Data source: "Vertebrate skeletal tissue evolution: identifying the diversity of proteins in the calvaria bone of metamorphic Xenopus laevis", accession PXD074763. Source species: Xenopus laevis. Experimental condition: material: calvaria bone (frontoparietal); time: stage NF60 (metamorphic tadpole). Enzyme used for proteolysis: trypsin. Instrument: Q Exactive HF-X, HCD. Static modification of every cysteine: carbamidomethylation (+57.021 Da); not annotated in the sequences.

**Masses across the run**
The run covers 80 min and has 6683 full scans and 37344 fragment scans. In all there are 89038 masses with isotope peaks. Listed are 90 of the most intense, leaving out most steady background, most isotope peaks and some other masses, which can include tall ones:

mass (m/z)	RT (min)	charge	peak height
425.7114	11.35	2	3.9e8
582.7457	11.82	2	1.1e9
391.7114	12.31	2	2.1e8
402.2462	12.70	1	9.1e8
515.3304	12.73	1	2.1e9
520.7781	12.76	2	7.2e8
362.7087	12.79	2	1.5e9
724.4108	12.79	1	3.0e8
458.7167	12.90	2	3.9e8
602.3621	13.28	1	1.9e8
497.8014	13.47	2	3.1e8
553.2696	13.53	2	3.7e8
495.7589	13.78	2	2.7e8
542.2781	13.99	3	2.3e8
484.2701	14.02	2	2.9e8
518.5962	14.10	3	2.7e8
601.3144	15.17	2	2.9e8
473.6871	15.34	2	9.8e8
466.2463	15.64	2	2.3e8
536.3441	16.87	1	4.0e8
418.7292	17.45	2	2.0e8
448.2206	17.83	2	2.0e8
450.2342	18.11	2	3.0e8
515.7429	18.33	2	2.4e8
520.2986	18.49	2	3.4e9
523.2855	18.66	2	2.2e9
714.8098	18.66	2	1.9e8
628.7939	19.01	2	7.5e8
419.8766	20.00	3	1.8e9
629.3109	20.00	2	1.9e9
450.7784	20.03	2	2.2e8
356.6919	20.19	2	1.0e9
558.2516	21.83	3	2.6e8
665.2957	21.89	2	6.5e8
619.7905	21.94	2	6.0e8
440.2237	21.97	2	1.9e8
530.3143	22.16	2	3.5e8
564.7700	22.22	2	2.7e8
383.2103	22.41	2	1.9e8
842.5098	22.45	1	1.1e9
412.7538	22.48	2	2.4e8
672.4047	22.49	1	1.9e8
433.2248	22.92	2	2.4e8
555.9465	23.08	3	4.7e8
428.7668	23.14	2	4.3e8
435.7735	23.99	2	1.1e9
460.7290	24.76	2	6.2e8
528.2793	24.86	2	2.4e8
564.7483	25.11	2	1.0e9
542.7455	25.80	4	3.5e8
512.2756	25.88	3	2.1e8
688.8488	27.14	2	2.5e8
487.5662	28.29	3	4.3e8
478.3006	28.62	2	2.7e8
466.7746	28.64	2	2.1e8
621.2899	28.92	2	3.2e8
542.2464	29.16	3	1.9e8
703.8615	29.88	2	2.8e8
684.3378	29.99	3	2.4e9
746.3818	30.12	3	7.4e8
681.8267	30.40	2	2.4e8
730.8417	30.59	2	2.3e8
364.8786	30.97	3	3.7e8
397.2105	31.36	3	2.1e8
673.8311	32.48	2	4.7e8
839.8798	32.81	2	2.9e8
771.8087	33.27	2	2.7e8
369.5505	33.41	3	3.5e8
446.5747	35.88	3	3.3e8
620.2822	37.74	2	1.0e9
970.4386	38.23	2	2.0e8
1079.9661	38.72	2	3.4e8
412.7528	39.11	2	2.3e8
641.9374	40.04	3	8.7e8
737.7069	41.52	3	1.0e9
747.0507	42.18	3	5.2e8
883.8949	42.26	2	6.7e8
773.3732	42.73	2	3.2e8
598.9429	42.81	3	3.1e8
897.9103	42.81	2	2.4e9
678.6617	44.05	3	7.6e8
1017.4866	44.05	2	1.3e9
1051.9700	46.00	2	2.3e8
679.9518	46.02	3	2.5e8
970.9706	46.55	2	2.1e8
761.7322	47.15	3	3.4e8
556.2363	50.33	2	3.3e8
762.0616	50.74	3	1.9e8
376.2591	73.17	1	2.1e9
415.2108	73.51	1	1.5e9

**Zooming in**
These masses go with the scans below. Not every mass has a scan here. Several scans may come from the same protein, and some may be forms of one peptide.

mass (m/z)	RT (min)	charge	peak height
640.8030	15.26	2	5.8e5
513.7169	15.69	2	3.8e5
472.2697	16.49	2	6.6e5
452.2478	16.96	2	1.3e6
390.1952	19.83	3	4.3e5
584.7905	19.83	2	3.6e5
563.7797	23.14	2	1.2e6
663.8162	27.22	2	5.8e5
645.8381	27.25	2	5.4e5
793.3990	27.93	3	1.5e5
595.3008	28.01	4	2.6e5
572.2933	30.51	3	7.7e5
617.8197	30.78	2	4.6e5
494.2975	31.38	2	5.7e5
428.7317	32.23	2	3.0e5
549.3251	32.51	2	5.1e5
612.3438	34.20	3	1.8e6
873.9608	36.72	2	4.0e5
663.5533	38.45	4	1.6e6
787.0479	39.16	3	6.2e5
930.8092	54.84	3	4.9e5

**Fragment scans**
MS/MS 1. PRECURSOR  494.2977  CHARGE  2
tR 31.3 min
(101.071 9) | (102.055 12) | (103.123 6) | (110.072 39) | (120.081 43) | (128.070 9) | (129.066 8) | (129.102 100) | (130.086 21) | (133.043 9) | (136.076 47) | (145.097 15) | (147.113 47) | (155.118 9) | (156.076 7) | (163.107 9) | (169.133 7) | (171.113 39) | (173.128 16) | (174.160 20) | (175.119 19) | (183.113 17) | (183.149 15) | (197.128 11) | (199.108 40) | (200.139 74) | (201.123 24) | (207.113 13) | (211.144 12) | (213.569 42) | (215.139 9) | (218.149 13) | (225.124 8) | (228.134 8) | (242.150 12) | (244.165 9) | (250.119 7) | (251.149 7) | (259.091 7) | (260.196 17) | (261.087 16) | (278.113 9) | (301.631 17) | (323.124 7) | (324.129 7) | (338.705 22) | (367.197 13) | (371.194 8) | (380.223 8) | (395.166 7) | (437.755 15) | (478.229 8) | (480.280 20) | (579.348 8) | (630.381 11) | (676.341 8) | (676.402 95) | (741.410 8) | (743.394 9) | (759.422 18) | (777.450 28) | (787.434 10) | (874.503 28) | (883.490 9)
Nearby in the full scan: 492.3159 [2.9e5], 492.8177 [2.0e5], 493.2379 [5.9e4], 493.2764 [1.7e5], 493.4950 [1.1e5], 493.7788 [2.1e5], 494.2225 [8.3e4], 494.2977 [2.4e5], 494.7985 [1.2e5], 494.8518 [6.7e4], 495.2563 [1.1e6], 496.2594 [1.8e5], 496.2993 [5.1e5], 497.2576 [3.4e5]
Peak labels: 147.113 is y1; 367.197 is y3; 480.280 is y4; 579.348 is y5; 676.402 is y6; 338.705 is y6++; 777.450 is y7; 874.503 is y8; 437.755 is y8++; 211.144 is b2; 129.102 is y1-H2O; 130.086 is y1-NH3; 380.223 is y7-H2O++; 183.149 is a2; 136.076 is immonium Y
Putative peptide: IPTPVLGYK
Certainty: 99%

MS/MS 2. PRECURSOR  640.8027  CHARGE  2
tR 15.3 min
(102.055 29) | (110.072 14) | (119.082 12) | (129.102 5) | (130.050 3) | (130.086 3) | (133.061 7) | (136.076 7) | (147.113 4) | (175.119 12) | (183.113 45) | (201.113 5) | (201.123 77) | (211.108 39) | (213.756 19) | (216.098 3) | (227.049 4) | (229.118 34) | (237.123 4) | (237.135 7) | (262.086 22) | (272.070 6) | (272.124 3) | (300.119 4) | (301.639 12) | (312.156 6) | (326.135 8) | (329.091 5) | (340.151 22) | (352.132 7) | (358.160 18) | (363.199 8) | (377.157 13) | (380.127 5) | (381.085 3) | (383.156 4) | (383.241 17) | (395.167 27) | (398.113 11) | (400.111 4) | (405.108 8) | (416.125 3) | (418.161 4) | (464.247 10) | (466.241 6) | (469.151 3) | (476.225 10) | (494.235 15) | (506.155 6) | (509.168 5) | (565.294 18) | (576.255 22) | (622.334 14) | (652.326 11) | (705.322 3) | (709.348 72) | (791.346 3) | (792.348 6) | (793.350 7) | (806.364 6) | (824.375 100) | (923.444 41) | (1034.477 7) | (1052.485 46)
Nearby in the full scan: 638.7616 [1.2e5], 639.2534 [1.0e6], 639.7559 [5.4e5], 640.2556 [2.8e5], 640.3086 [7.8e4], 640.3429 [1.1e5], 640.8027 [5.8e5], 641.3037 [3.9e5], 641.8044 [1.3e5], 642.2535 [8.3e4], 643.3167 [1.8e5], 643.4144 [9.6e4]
Peak labels: 175.119 is y1; 363.199 is y3; 464.247 is y4; 565.294 is y5; 652.326 is y6; 709.348 is y7; 824.375 is y8; 923.444 is y9; 1052.485 is y10; 229.118 is b2; 358.160 is b3; 806.364 is y8-H2O; 1034.477 is y10-H2O; 211.108 is b2-H2O; 340.151 is b3-H2O; 102.055 is a1; 201.123 is a2; 272.124 is int. VDG
Putative peptide: EVEVDGSTTSTR
Certainty: 99%

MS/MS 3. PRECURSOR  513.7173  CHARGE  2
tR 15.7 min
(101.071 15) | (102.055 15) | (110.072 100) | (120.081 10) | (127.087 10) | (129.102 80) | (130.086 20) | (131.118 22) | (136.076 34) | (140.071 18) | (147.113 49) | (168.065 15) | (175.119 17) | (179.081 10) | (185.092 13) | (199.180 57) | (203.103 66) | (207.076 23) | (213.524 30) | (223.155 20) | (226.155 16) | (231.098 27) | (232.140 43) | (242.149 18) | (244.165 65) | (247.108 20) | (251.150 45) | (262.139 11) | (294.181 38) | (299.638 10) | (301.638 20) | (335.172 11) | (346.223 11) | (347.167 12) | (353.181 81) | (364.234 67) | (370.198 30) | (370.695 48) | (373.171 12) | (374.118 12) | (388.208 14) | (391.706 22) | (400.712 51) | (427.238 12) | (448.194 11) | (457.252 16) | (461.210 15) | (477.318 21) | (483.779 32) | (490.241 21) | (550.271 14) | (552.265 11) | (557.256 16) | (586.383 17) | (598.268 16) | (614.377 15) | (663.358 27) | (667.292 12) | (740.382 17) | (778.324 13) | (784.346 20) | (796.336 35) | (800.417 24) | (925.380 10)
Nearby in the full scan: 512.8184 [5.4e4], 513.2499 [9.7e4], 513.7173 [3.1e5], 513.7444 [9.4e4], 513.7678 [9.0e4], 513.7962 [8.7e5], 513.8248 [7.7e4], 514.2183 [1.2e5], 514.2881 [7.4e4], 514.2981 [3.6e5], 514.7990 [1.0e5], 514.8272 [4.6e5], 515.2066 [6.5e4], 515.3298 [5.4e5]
Peak labels: 147.113 is y1; 294.181 is y2; 552.265 is y4; 667.292 is y5; 796.336 is y6; 925.380 is y7; 231.098 is b2; 129.102 is y1-H2O; 130.086 is y1-NH3; 778.324 is y6-H2O; 203.103 is a2; 102.055 is immonium E; 120.081 is immonium F
Putative peptide: TEEDEEFK
Certainty: 99%

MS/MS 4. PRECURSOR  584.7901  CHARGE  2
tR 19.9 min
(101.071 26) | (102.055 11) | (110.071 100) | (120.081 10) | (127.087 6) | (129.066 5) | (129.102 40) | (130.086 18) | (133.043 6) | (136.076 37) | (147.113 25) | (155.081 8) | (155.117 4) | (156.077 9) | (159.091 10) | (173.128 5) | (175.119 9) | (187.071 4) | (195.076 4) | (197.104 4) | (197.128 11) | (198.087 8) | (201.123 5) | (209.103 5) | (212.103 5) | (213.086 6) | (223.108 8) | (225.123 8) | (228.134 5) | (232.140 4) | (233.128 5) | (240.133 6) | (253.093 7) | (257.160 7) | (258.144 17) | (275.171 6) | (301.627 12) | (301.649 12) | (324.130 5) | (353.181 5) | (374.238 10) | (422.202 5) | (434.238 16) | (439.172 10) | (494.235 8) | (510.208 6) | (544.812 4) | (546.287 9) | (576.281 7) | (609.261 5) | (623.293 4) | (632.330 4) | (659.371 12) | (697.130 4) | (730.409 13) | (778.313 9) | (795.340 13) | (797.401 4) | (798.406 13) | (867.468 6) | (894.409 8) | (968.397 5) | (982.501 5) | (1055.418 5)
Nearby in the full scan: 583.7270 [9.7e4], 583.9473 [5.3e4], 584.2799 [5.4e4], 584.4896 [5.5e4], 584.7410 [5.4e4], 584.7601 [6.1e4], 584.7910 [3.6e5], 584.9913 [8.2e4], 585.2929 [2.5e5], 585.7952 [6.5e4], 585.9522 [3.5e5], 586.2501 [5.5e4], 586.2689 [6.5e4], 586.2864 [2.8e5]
Peak labels: 147.113 is y1; 275.171 is y2; 374.238 is y3; 546.287 is y5; 659.371 is y6; 730.409 is y7; 867.468 is y8; 434.238 is y8++; 982.501 is y9; 439.172 is b3; 510.208 is b4; 623.293 is b5; 795.340 is b7; 894.409 is b8; 129.102 is y1-H2O; 130.086 is y1-NH3; 257.160 is y2-H2O; 258.144 is y2-NH3; 576.281 is p-NH3++; 209.103 is int. HA; 228.134 is int. VQ; 253.093 is int. DH; 324.130 is int. DHA; 101.071 is immonium Q; 110.071 is immonium H; 159.091 is immonium W
Putative peptide: WDHALGDVQK
Certainty: 99%

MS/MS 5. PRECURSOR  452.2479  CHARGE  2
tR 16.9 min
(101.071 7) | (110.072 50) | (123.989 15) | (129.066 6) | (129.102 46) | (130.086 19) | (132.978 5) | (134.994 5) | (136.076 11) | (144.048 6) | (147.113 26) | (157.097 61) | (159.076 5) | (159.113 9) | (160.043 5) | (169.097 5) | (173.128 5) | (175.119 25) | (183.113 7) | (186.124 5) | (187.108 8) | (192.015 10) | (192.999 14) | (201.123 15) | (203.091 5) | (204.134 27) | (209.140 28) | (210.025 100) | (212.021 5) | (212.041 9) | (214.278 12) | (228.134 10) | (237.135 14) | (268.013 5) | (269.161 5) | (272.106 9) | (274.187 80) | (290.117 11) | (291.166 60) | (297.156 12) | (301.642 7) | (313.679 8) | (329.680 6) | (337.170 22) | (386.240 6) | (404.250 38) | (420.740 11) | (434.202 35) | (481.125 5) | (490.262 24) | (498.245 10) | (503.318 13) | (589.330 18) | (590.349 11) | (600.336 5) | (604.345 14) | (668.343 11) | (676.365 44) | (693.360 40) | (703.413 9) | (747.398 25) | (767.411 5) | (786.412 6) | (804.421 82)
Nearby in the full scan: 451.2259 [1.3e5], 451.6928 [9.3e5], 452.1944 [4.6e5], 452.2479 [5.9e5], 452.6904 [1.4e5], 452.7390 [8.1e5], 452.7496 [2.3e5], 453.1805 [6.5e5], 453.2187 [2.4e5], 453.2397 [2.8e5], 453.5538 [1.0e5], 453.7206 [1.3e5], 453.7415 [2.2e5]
Peak labels: 175.119 is y1; 274.187 is y2; 490.262 is y4; 589.330 is y5; 676.365 is y6; 747.398 is y7; 804.421 is y8; 157.097 is b2; 228.134 is b3; 329.680 is y6-H2O++; 786.412 is y8-H2O; 297.156 is b4-H2O; 129.102 is a2
Putative peptide: VGASVTDVR
Certainty: 99%

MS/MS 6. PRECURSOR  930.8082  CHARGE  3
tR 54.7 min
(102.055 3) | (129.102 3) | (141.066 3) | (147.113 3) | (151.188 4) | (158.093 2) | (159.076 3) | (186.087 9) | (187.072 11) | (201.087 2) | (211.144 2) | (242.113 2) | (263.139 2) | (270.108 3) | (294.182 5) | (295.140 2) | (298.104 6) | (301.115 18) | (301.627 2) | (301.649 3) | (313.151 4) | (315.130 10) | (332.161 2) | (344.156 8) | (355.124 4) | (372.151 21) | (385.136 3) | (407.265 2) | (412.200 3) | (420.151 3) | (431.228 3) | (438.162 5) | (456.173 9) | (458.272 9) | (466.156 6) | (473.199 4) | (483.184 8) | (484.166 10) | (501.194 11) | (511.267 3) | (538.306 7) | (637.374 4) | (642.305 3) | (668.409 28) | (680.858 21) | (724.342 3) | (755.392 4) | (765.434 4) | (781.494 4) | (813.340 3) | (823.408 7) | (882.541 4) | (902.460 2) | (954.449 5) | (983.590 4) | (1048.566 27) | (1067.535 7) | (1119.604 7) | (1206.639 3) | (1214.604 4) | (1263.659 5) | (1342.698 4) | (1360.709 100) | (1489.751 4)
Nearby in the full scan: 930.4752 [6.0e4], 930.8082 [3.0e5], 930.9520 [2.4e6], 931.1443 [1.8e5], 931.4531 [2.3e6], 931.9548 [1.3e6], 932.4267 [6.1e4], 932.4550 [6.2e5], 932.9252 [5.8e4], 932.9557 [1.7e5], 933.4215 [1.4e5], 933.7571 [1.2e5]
Peak labels: 458.272 is y4; 668.409 is y6; 781.494 is y7; 882.541 is y8; 983.590 is y9; 263.139 is b2; 158.093 is y1-NH3; 332.161 is b3-H2O; 431.228 is b4-H2O; 102.055 is immonium E
Putative peptide: VYSVLEGESSEPLEGTETTLPIPSVR at M+1
Certainty: 60%

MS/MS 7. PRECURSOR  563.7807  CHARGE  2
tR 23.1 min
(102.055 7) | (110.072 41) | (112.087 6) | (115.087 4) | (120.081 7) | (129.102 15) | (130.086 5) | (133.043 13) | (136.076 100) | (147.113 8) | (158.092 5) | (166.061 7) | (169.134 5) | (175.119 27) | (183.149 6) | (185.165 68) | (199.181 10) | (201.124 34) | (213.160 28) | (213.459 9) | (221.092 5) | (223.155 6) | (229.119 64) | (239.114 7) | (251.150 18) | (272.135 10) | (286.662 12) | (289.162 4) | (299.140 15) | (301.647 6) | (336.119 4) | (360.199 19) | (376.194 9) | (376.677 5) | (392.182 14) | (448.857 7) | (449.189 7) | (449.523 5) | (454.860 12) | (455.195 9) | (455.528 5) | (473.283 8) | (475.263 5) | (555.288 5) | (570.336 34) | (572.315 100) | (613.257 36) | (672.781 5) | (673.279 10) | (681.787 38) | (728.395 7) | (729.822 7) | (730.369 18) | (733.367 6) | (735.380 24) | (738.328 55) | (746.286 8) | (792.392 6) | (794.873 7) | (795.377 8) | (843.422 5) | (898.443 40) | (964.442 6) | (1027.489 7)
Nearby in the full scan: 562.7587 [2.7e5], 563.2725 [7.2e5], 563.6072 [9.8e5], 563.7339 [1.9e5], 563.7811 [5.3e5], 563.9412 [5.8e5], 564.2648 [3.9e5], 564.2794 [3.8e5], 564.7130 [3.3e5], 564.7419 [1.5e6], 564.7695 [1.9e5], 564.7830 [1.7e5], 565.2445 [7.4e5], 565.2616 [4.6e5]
Peak labels: 175.119 is y1; 289.162 is y3; 376.194 is y4; 475.263 is y5; 572.315 is y6; 286.662 is y6++; 735.380 is y7; 898.443 is y8; 1027.489 is y9; 229.119 is b2; 392.182 is b3; 158.092 is y1-NH3; 272.135 is y3-NH3; 555.288 is y6-NH3; 201.124 is a2; 102.055 is immonium E; 112.087 is immonium R-NH3; 136.076 is immonium Y
Putative peptide: VEYYPVSGGR
Certainty: 99%

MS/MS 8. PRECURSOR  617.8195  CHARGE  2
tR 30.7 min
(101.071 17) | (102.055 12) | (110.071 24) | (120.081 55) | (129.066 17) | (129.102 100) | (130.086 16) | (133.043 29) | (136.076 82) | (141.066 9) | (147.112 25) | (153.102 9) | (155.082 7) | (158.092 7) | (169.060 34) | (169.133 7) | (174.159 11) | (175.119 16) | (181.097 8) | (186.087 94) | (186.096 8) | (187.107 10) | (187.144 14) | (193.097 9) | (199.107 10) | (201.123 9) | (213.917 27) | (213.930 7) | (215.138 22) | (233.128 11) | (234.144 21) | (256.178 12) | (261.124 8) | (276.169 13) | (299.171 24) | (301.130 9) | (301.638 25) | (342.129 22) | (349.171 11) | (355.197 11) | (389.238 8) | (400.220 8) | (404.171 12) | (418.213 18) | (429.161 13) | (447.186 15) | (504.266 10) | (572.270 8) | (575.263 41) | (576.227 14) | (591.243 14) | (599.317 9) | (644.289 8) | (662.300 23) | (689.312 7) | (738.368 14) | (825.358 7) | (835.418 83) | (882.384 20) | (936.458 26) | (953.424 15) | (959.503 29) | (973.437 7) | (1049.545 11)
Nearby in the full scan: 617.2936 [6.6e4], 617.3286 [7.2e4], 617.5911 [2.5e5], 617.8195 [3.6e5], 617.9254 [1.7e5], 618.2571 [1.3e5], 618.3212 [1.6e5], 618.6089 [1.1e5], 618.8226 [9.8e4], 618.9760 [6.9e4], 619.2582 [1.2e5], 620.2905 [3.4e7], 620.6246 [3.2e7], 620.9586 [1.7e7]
Peak labels: 147.112 is y1; 389.238 is y3; 504.266 is y4; 738.368 is y6; 835.418 is y7; 418.213 is y7++; 936.458 is y8; 1049.545 is y9; 186.087 is b2; 299.171 is b3; 400.220 is b4; 129.102 is y1-H2O; 130.086 is y1-NH3; 169.060 is b2-NH3; 158.092 is a2; 447.186 is int. PYAD; 576.227 is int. PYADE; 689.312 is int. PYADEL; 101.071 is immonium Q; 102.055 is immonium E; 136.076 is immonium Y
Putative peptide: GQLTPYADELK
Certainty: 99%

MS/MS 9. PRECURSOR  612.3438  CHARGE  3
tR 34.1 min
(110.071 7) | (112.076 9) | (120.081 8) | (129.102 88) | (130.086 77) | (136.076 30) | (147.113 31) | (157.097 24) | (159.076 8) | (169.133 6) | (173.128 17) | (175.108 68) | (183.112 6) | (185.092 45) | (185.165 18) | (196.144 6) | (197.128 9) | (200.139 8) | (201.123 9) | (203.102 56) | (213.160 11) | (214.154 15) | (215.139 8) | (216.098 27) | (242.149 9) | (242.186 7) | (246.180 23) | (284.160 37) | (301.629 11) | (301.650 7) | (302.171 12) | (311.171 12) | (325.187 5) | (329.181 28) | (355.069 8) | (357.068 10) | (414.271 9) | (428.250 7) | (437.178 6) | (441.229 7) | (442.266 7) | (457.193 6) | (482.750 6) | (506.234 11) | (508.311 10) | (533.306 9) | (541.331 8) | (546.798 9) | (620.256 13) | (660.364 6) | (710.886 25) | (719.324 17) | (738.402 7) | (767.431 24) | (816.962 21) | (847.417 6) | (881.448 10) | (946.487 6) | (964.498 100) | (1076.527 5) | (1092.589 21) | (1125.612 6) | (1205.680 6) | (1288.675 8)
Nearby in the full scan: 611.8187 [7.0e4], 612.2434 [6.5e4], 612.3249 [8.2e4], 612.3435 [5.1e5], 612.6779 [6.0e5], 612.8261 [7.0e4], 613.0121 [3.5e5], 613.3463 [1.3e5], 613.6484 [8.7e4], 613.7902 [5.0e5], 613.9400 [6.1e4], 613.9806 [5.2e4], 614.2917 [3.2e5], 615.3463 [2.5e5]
Peak labels: 147.113 is y1; 246.180 is y2; 173.128 is y3++; 508.311 is y4; 738.402 is y6; 964.498 is y8; 482.750 is y8++; 1092.589 is y9; 546.798 is y9++; 1205.680 is y10; 660.364 is y11++; 710.886 is y12++; 767.431 is y13++; 816.962 is y14++; 203.102 is b2; 302.171 is b3; 129.102 is y1-H2O; 130.086 is y1-NH3; 946.487 is y8-H2O; 185.092 is b2-H2O; 284.160 is b3-H2O; 175.108 is a2; 183.112 is int. TV-H2O; 185.165 is int. VL-CO; 197.128 is int. LT-H2O; 201.123 is int. TV; 213.160 is int. VL; 215.139 is int. LT; 216.098 is int. TN; 242.186 is int. LK; 311.171 is int. LTN-H2O; 329.181 is int. LTN; 428.250 is int. VLTN; 442.266 is int. LTNL; 457.193 is int. PETE; 620.256 is int. PETEY; 719.324 is int. PETEYV; 136.076 is immonium Y
Putative peptide: TTVLTNLKPETEYVVK
Certainty: 99%

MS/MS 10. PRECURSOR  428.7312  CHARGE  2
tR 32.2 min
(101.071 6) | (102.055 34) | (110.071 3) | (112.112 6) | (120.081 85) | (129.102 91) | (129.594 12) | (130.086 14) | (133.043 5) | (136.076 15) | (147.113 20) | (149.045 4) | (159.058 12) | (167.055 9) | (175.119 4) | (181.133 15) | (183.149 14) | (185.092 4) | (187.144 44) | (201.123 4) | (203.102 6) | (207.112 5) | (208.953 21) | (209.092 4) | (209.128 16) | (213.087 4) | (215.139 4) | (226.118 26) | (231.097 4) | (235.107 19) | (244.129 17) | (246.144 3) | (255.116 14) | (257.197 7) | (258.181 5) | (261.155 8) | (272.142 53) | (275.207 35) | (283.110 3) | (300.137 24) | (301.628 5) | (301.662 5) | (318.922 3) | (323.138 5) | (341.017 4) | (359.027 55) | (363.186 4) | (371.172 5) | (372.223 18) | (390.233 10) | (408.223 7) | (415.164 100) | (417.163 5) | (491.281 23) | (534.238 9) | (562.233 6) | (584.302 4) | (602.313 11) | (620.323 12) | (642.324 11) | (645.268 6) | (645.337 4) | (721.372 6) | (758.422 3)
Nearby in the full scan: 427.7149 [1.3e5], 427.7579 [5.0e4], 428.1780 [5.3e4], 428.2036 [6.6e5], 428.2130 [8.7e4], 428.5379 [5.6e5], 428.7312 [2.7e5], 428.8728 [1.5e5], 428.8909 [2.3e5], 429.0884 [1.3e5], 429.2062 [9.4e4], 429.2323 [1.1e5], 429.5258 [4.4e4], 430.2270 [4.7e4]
Peak labels: 147.113 is y1; 261.155 is y2; 408.223 is y3; 642.324 is y5; 215.139 is b2; 129.102 is y1-H2O; 130.086 is y1-NH3; 244.129 is y2-NH3; 187.144 is a2; 120.081 is immonium F
Putative peptide: TLSFFNK
Certainty: 60%

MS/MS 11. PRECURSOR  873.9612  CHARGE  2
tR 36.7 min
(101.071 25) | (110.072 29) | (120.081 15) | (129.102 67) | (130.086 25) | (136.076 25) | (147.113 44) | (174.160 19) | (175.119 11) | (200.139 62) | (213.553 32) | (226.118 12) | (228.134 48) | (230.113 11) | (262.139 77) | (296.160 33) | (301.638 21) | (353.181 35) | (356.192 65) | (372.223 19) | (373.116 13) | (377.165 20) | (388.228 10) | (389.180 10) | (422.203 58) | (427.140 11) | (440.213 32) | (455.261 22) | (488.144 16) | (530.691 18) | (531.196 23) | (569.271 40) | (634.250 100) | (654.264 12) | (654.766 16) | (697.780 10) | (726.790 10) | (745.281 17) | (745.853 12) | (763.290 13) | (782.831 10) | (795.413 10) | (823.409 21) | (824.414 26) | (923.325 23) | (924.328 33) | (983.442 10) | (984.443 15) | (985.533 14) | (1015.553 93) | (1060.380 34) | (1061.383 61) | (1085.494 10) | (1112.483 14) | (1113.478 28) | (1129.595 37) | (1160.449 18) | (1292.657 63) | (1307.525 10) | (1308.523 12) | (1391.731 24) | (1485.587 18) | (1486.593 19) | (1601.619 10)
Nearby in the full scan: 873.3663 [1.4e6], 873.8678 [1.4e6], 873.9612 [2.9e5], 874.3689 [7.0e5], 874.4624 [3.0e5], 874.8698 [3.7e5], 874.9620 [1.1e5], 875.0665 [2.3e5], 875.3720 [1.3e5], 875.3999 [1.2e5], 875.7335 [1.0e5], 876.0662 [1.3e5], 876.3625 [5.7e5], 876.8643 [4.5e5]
Peak labels: 175.119 is y1; 388.228 is y3; 1015.553 is y9; 1129.595 is y10; 1292.657 is y11; 1391.731 is y12; 228.134 is b2; 356.192 is b3; 455.261 is b4; 200.139 is a2; 101.071 is immonium Q; 136.076 is immonium Y
Putative peptide: NIQVYNPTTNTLNVR
Certainty: 99%

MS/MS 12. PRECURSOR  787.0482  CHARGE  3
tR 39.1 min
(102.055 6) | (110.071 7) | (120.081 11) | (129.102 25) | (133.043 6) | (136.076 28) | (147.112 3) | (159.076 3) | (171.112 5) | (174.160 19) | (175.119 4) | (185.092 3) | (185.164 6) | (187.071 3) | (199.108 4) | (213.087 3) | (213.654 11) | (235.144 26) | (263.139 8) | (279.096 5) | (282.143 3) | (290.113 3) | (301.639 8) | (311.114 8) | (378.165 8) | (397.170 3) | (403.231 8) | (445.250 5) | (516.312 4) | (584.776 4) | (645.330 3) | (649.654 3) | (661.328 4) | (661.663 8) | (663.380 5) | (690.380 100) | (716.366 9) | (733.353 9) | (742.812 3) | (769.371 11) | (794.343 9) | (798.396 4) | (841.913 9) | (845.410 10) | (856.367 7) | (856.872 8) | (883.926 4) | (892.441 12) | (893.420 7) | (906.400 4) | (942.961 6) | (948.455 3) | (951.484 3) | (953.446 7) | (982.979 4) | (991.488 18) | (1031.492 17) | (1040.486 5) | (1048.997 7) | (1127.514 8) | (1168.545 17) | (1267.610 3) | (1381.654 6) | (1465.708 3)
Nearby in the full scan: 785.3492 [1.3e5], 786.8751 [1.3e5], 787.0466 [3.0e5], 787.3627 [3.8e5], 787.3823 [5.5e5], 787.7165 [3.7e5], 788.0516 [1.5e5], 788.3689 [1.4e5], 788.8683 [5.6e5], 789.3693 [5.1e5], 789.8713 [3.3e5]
Peak labels: 175.119 is y1; 445.250 is y4; 645.330 is y6; 716.366 is y7; 845.410 is y8; 1031.492 is y9; 1168.545 is y10; 584.776 is y10++; 1267.610 is y11; 1381.654 is y12; 798.396 is y14++; 841.913 is y15++; 892.441 is y16++; 942.961 is y17++; 991.488 is y18++; 661.328 is y18+++; 1048.997 is y19++; 263.139 is b2; 378.165 is b3; 893.420 is b16++; 883.926 is y16-NH3++; 982.979 is y18-NH3++; 1040.486 is y19-NH3++; 235.144 is a2; 159.076 is int. EG-CO; 171.112 is int. PT-CO; 185.092 is int. DP-CO; 187.071 is int. EG; 199.108 is int. PT; 213.087 is int. DP; 279.096 is int. YD; 102.055 is immonium E; 110.071 is immonium H; 136.076 is immonium Y; 661.663 is y18+++ M+1
Putative peptide: VYDPTTSTLNVHWEAAEGNVR
Certainty: 99%

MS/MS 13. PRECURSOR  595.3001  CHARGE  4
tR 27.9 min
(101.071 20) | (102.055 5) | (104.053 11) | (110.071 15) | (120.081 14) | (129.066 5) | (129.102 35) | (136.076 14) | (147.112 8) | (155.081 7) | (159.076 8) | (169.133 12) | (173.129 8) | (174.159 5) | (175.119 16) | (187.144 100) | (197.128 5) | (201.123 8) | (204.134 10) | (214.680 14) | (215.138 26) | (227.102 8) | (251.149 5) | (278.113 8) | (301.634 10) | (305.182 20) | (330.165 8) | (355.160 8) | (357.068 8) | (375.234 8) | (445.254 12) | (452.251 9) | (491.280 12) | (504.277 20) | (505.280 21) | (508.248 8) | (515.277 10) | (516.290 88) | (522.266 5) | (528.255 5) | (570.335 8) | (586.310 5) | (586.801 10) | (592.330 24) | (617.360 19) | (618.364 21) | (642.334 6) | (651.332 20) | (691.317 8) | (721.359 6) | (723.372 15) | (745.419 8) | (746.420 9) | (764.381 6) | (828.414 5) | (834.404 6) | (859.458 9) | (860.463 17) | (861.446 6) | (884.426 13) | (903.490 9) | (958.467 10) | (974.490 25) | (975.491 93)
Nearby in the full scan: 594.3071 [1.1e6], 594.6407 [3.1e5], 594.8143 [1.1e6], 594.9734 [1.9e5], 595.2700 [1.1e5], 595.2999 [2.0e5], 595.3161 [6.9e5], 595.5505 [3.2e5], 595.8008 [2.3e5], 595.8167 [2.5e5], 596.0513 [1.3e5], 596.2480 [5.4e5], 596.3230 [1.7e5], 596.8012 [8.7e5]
Peak labels: 147.112 is y1; 204.134 is y2; 305.182 is y3; 491.280 is y5; 592.330 is y6; 723.372 is y7; 278.113 is b2; 528.255 is b4; 691.317 is b5; 651.332 is b12++; 764.381 is b14++; 828.414 is b15++; 129.102 is y1-H2O; 834.404 is y8-NH3; 642.334 is b12-H2O++; 101.071 is immonium Q; 102.055 is immonium E; 104.053 is immonium M; 110.071 is immonium H; 136.076 is immonium Y
Putative peptide: YNIHYKPVSAAGPEQMTSVTGK
Certainty: 99%

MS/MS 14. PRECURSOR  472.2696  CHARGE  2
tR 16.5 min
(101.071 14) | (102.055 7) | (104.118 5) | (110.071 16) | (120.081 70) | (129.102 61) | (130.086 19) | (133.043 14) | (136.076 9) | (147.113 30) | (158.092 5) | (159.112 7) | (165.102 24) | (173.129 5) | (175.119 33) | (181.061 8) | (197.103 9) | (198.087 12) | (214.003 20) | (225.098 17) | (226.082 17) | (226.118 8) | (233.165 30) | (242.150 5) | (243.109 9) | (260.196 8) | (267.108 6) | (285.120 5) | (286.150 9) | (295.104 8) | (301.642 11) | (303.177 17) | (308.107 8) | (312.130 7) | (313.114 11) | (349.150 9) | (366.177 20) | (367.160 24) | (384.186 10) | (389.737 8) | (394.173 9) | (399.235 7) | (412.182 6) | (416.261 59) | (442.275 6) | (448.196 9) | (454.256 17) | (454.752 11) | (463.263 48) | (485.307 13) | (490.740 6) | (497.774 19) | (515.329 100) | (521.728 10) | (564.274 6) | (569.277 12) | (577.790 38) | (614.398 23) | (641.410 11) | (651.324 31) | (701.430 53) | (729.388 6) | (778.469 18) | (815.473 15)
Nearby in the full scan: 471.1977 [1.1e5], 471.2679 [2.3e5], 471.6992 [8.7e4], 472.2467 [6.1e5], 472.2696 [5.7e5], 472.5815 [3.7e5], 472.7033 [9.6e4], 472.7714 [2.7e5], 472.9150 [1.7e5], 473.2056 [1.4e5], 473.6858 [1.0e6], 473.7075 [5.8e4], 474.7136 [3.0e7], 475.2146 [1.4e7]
Peak labels: 175.119 is y1; 303.177 is y2; 416.261 is y3; 515.329 is y4; 614.398 is y5; 701.430 is y6; 815.473 is y7; 243.109 is b2; 158.092 is y1-NH3; 286.150 is y2-NH3; 399.235 is y3-NH3; 225.098 is b2-H2O; 226.082 is b2-NH3; 312.130 is b3-H2O; 313.114 is b3-NH3; 412.182 is b4-NH3; 101.071 is a1; 463.263 is p-H2O++
Putative peptide: QNSVVLQR
Certainty: 99%

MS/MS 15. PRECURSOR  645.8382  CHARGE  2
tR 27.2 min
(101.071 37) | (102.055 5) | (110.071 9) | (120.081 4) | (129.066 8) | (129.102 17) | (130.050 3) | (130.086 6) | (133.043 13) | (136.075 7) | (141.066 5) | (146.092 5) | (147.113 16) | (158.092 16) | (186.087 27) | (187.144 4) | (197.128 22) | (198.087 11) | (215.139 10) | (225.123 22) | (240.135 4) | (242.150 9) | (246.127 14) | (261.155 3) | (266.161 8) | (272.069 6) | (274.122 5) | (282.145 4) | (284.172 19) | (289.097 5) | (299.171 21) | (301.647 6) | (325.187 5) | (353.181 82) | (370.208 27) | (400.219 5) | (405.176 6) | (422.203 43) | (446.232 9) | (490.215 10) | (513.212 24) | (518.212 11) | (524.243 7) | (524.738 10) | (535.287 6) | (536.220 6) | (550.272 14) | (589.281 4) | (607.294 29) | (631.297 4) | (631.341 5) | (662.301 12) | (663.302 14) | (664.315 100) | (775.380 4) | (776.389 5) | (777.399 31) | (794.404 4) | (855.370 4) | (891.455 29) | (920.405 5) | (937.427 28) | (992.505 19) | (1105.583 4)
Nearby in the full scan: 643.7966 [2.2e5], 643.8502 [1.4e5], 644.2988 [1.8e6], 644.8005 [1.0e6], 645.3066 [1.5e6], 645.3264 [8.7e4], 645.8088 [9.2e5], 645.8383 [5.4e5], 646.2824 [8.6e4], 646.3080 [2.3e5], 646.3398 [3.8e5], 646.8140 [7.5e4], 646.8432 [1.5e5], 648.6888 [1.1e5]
Peak labels: 147.113 is y1; 261.155 is y2; 631.341 is y6; 794.404 is y7; 891.455 is y8; 446.232 is y8++; 992.505 is y9; 1105.583 is y10; 186.087 is b2; 299.171 is b3; 400.219 is b4; 129.102 is y1-H2O; 130.086 is y1-NH3; 776.389 is y7-H2O; 282.145 is b3-NH3; 158.092 is a2; 102.055 is immonium E; 136.075 is immonium Y
Putative peptide: NAITPYGEALNK
Certainty: 99%

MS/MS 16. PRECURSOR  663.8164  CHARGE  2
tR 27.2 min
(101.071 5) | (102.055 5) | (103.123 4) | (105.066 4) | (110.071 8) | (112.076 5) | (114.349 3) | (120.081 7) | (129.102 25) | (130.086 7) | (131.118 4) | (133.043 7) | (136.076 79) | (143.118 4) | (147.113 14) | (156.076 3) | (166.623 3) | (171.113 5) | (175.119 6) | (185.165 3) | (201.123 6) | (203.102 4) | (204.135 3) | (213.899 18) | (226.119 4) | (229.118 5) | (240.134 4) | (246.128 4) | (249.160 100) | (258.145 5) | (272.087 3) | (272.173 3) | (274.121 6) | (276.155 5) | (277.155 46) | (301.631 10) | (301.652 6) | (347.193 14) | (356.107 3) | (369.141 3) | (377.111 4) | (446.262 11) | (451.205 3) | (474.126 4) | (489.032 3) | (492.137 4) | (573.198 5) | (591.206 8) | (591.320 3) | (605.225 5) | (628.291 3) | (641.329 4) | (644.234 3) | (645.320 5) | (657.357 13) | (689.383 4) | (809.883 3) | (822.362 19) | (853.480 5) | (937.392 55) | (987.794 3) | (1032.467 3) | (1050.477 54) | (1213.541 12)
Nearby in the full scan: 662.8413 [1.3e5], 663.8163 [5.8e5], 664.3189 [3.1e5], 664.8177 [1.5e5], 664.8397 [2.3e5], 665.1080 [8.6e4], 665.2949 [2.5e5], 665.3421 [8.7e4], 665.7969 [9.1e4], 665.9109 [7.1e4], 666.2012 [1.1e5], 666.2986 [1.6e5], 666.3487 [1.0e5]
Peak labels: 147.113 is y1; 276.155 is y2; 347.193 is y3; 446.262 is y4; 822.362 is y7; 937.392 is y8; 1050.477 is y9; 1213.541 is y10; 277.155 is b2; 129.102 is y1-H2O; 130.086 is y1-NH3; 258.145 is y2-H2O; 1032.467 is y9-H2O; 249.160 is a2; 143.118 is int. VA-CO; 171.113 is int. VA; 201.123 is int. ID-CO; 229.118 is int. ID; 377.111 is int. CSE; 492.137 is int. DCSE; 102.055 is immonium E; 133.043 is immonium C(cam); 136.076 is immonium Y
Putative peptide: IYIDCSEVAEK
Certainty: 99%

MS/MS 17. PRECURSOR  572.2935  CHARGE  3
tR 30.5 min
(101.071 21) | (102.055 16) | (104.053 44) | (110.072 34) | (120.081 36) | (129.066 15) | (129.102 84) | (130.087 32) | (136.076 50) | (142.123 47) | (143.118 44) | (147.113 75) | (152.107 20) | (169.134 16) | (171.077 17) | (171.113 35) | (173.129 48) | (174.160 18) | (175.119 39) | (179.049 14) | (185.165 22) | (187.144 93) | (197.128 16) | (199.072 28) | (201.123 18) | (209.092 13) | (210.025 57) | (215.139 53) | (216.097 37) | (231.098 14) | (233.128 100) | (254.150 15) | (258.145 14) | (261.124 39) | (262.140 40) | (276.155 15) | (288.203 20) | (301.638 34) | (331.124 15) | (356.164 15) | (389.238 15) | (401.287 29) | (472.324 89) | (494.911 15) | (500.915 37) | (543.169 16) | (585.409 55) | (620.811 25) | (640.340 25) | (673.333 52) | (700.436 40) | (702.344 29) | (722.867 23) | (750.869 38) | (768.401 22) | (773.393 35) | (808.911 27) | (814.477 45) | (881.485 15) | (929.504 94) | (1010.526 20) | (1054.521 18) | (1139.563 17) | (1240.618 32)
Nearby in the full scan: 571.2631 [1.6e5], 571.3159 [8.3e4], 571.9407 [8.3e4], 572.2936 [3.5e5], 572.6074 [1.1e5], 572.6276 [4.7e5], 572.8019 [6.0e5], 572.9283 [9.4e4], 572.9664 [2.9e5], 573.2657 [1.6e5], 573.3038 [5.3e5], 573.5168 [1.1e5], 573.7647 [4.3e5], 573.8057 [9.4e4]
Peak labels: 147.113 is y1; 276.155 is y2; 389.238 is y3; 640.340 is y5; 768.401 is y6; 881.485 is y7; 1010.526 is y8; 1139.563 is y9; 1240.618 is y10; 620.811 is y10++; 702.344 is y11++; 750.869 is y12++; 500.915 is y12+++; 215.139 is b2; 129.102 is y1-H2O; 130.087 is y1-NH3; 258.145 is y2-H2O; 197.128 is b2-H2O; 187.144 is a2; 101.071 is immonium Q; 102.055 is immonium E; 110.072 is immonium H; 136.076 is immonium Y
Putative peptide: LTPYTEELQNHLEK
Certainty: 99%

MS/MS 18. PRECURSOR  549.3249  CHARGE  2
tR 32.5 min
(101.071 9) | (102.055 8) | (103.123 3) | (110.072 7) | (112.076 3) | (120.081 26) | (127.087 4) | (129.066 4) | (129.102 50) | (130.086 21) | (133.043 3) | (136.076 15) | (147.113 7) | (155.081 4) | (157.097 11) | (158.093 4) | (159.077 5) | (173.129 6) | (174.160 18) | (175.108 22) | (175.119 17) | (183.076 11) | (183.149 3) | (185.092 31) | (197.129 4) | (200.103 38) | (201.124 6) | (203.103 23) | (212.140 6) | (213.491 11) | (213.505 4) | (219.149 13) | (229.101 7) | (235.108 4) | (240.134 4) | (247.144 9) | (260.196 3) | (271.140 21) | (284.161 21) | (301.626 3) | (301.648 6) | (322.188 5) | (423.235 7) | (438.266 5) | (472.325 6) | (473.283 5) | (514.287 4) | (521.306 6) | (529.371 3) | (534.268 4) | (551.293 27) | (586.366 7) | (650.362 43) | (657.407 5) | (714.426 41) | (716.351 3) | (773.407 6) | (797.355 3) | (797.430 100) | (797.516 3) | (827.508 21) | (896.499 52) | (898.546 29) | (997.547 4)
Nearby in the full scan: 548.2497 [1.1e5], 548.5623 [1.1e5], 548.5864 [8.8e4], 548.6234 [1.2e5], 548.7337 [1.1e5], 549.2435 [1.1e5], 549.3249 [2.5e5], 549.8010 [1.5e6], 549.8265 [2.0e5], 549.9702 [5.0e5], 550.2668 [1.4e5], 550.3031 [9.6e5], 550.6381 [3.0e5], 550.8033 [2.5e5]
Peak labels: 175.119 is y1; 473.283 is y4; 586.366 is y5; 657.407 is y6; 714.426 is y7; 827.508 is y8; 898.546 is y9; 200.103 is b2; 271.140 is b3; 158.093 is y1-NH3; 183.076 is b2-NH3; 423.235 is b5-H2O; 101.071 is immonium Q
Putative peptide: AQALGALANIR
Certainty: 99%

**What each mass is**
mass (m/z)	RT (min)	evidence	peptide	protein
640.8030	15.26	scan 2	EVEVDGSTTSTR	col12a1.S
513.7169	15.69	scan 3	TEEDEEFK	col12a1.S
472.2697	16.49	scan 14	QNSVVLQR	col12a1.S
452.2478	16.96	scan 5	VGASVTDVR	col12a1.S
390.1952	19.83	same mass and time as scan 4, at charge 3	WDHALGDVQK	col12a1.S
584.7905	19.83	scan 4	WDHALGDVQK	col12a1.S
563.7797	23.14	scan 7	VEYYPVSGGR	col12a1.S
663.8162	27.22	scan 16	IYIDCSEVAEK	col12a1.S
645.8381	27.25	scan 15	NAITPYGEALNK	Apolipoprotein A-IV (A0A974CGV2)
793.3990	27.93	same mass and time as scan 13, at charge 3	YNIHYKPVSAAGPEQMTSVTGK	col12a1.S
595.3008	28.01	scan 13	YNIHYKPVSAAGPEQMTSVTGK	col12a1.S
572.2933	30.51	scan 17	LTPYTEELQNHLEK	Apolipoprotein A-IV (A0A974CGV2)
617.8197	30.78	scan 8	GQLTPYADELK	Apolipoprotein A-IV (A0A974CGV2)
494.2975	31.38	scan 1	IPTPVLGYK	col12a1.S
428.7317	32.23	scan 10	TLSFFNK (uncertain)	col12a1.S, if the peptide is right
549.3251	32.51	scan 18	AQALGALANIR	col12a1.S
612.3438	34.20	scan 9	TTVLTNLKPETEYVVK	col12a1.S
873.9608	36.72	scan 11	NIQVYNPTTNTLNVR	col12a1.S
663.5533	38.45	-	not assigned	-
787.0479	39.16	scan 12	VYDPTTSTLNVHWEAAEGNVR	col12a1.S
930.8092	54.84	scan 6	VYSVLEGESSEPLEGTETTLPIPSVR at M+1 (uncertain)	col12a1.S, if the peptide is right

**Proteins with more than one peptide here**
- Scans 1, 2, 3, 4, 5, 7, 9, 11, 12, 13, 14, 16 and 18: 13 peptides of Collagen alpha-1(XII) chain (col12a1.S, A0A8J1KTG3). These scans cover residues 1418-1427, 1439-1454, 1525-1533, 1604-1623, 1779-1818, 1859-1879, 1946-1960, 2146-2154, 2392-2402 and 2669-2679 of its 3121 residues. Scans 6 and 10 may belong here too.
- Scans 8, 15 and 17: 3 peptides of Apolipoprotein A-IV (XELAEV_18035466mg, A0A974CGV2). These scans cover residues 135-148, 265-275 and 309-320 of its 367 residues.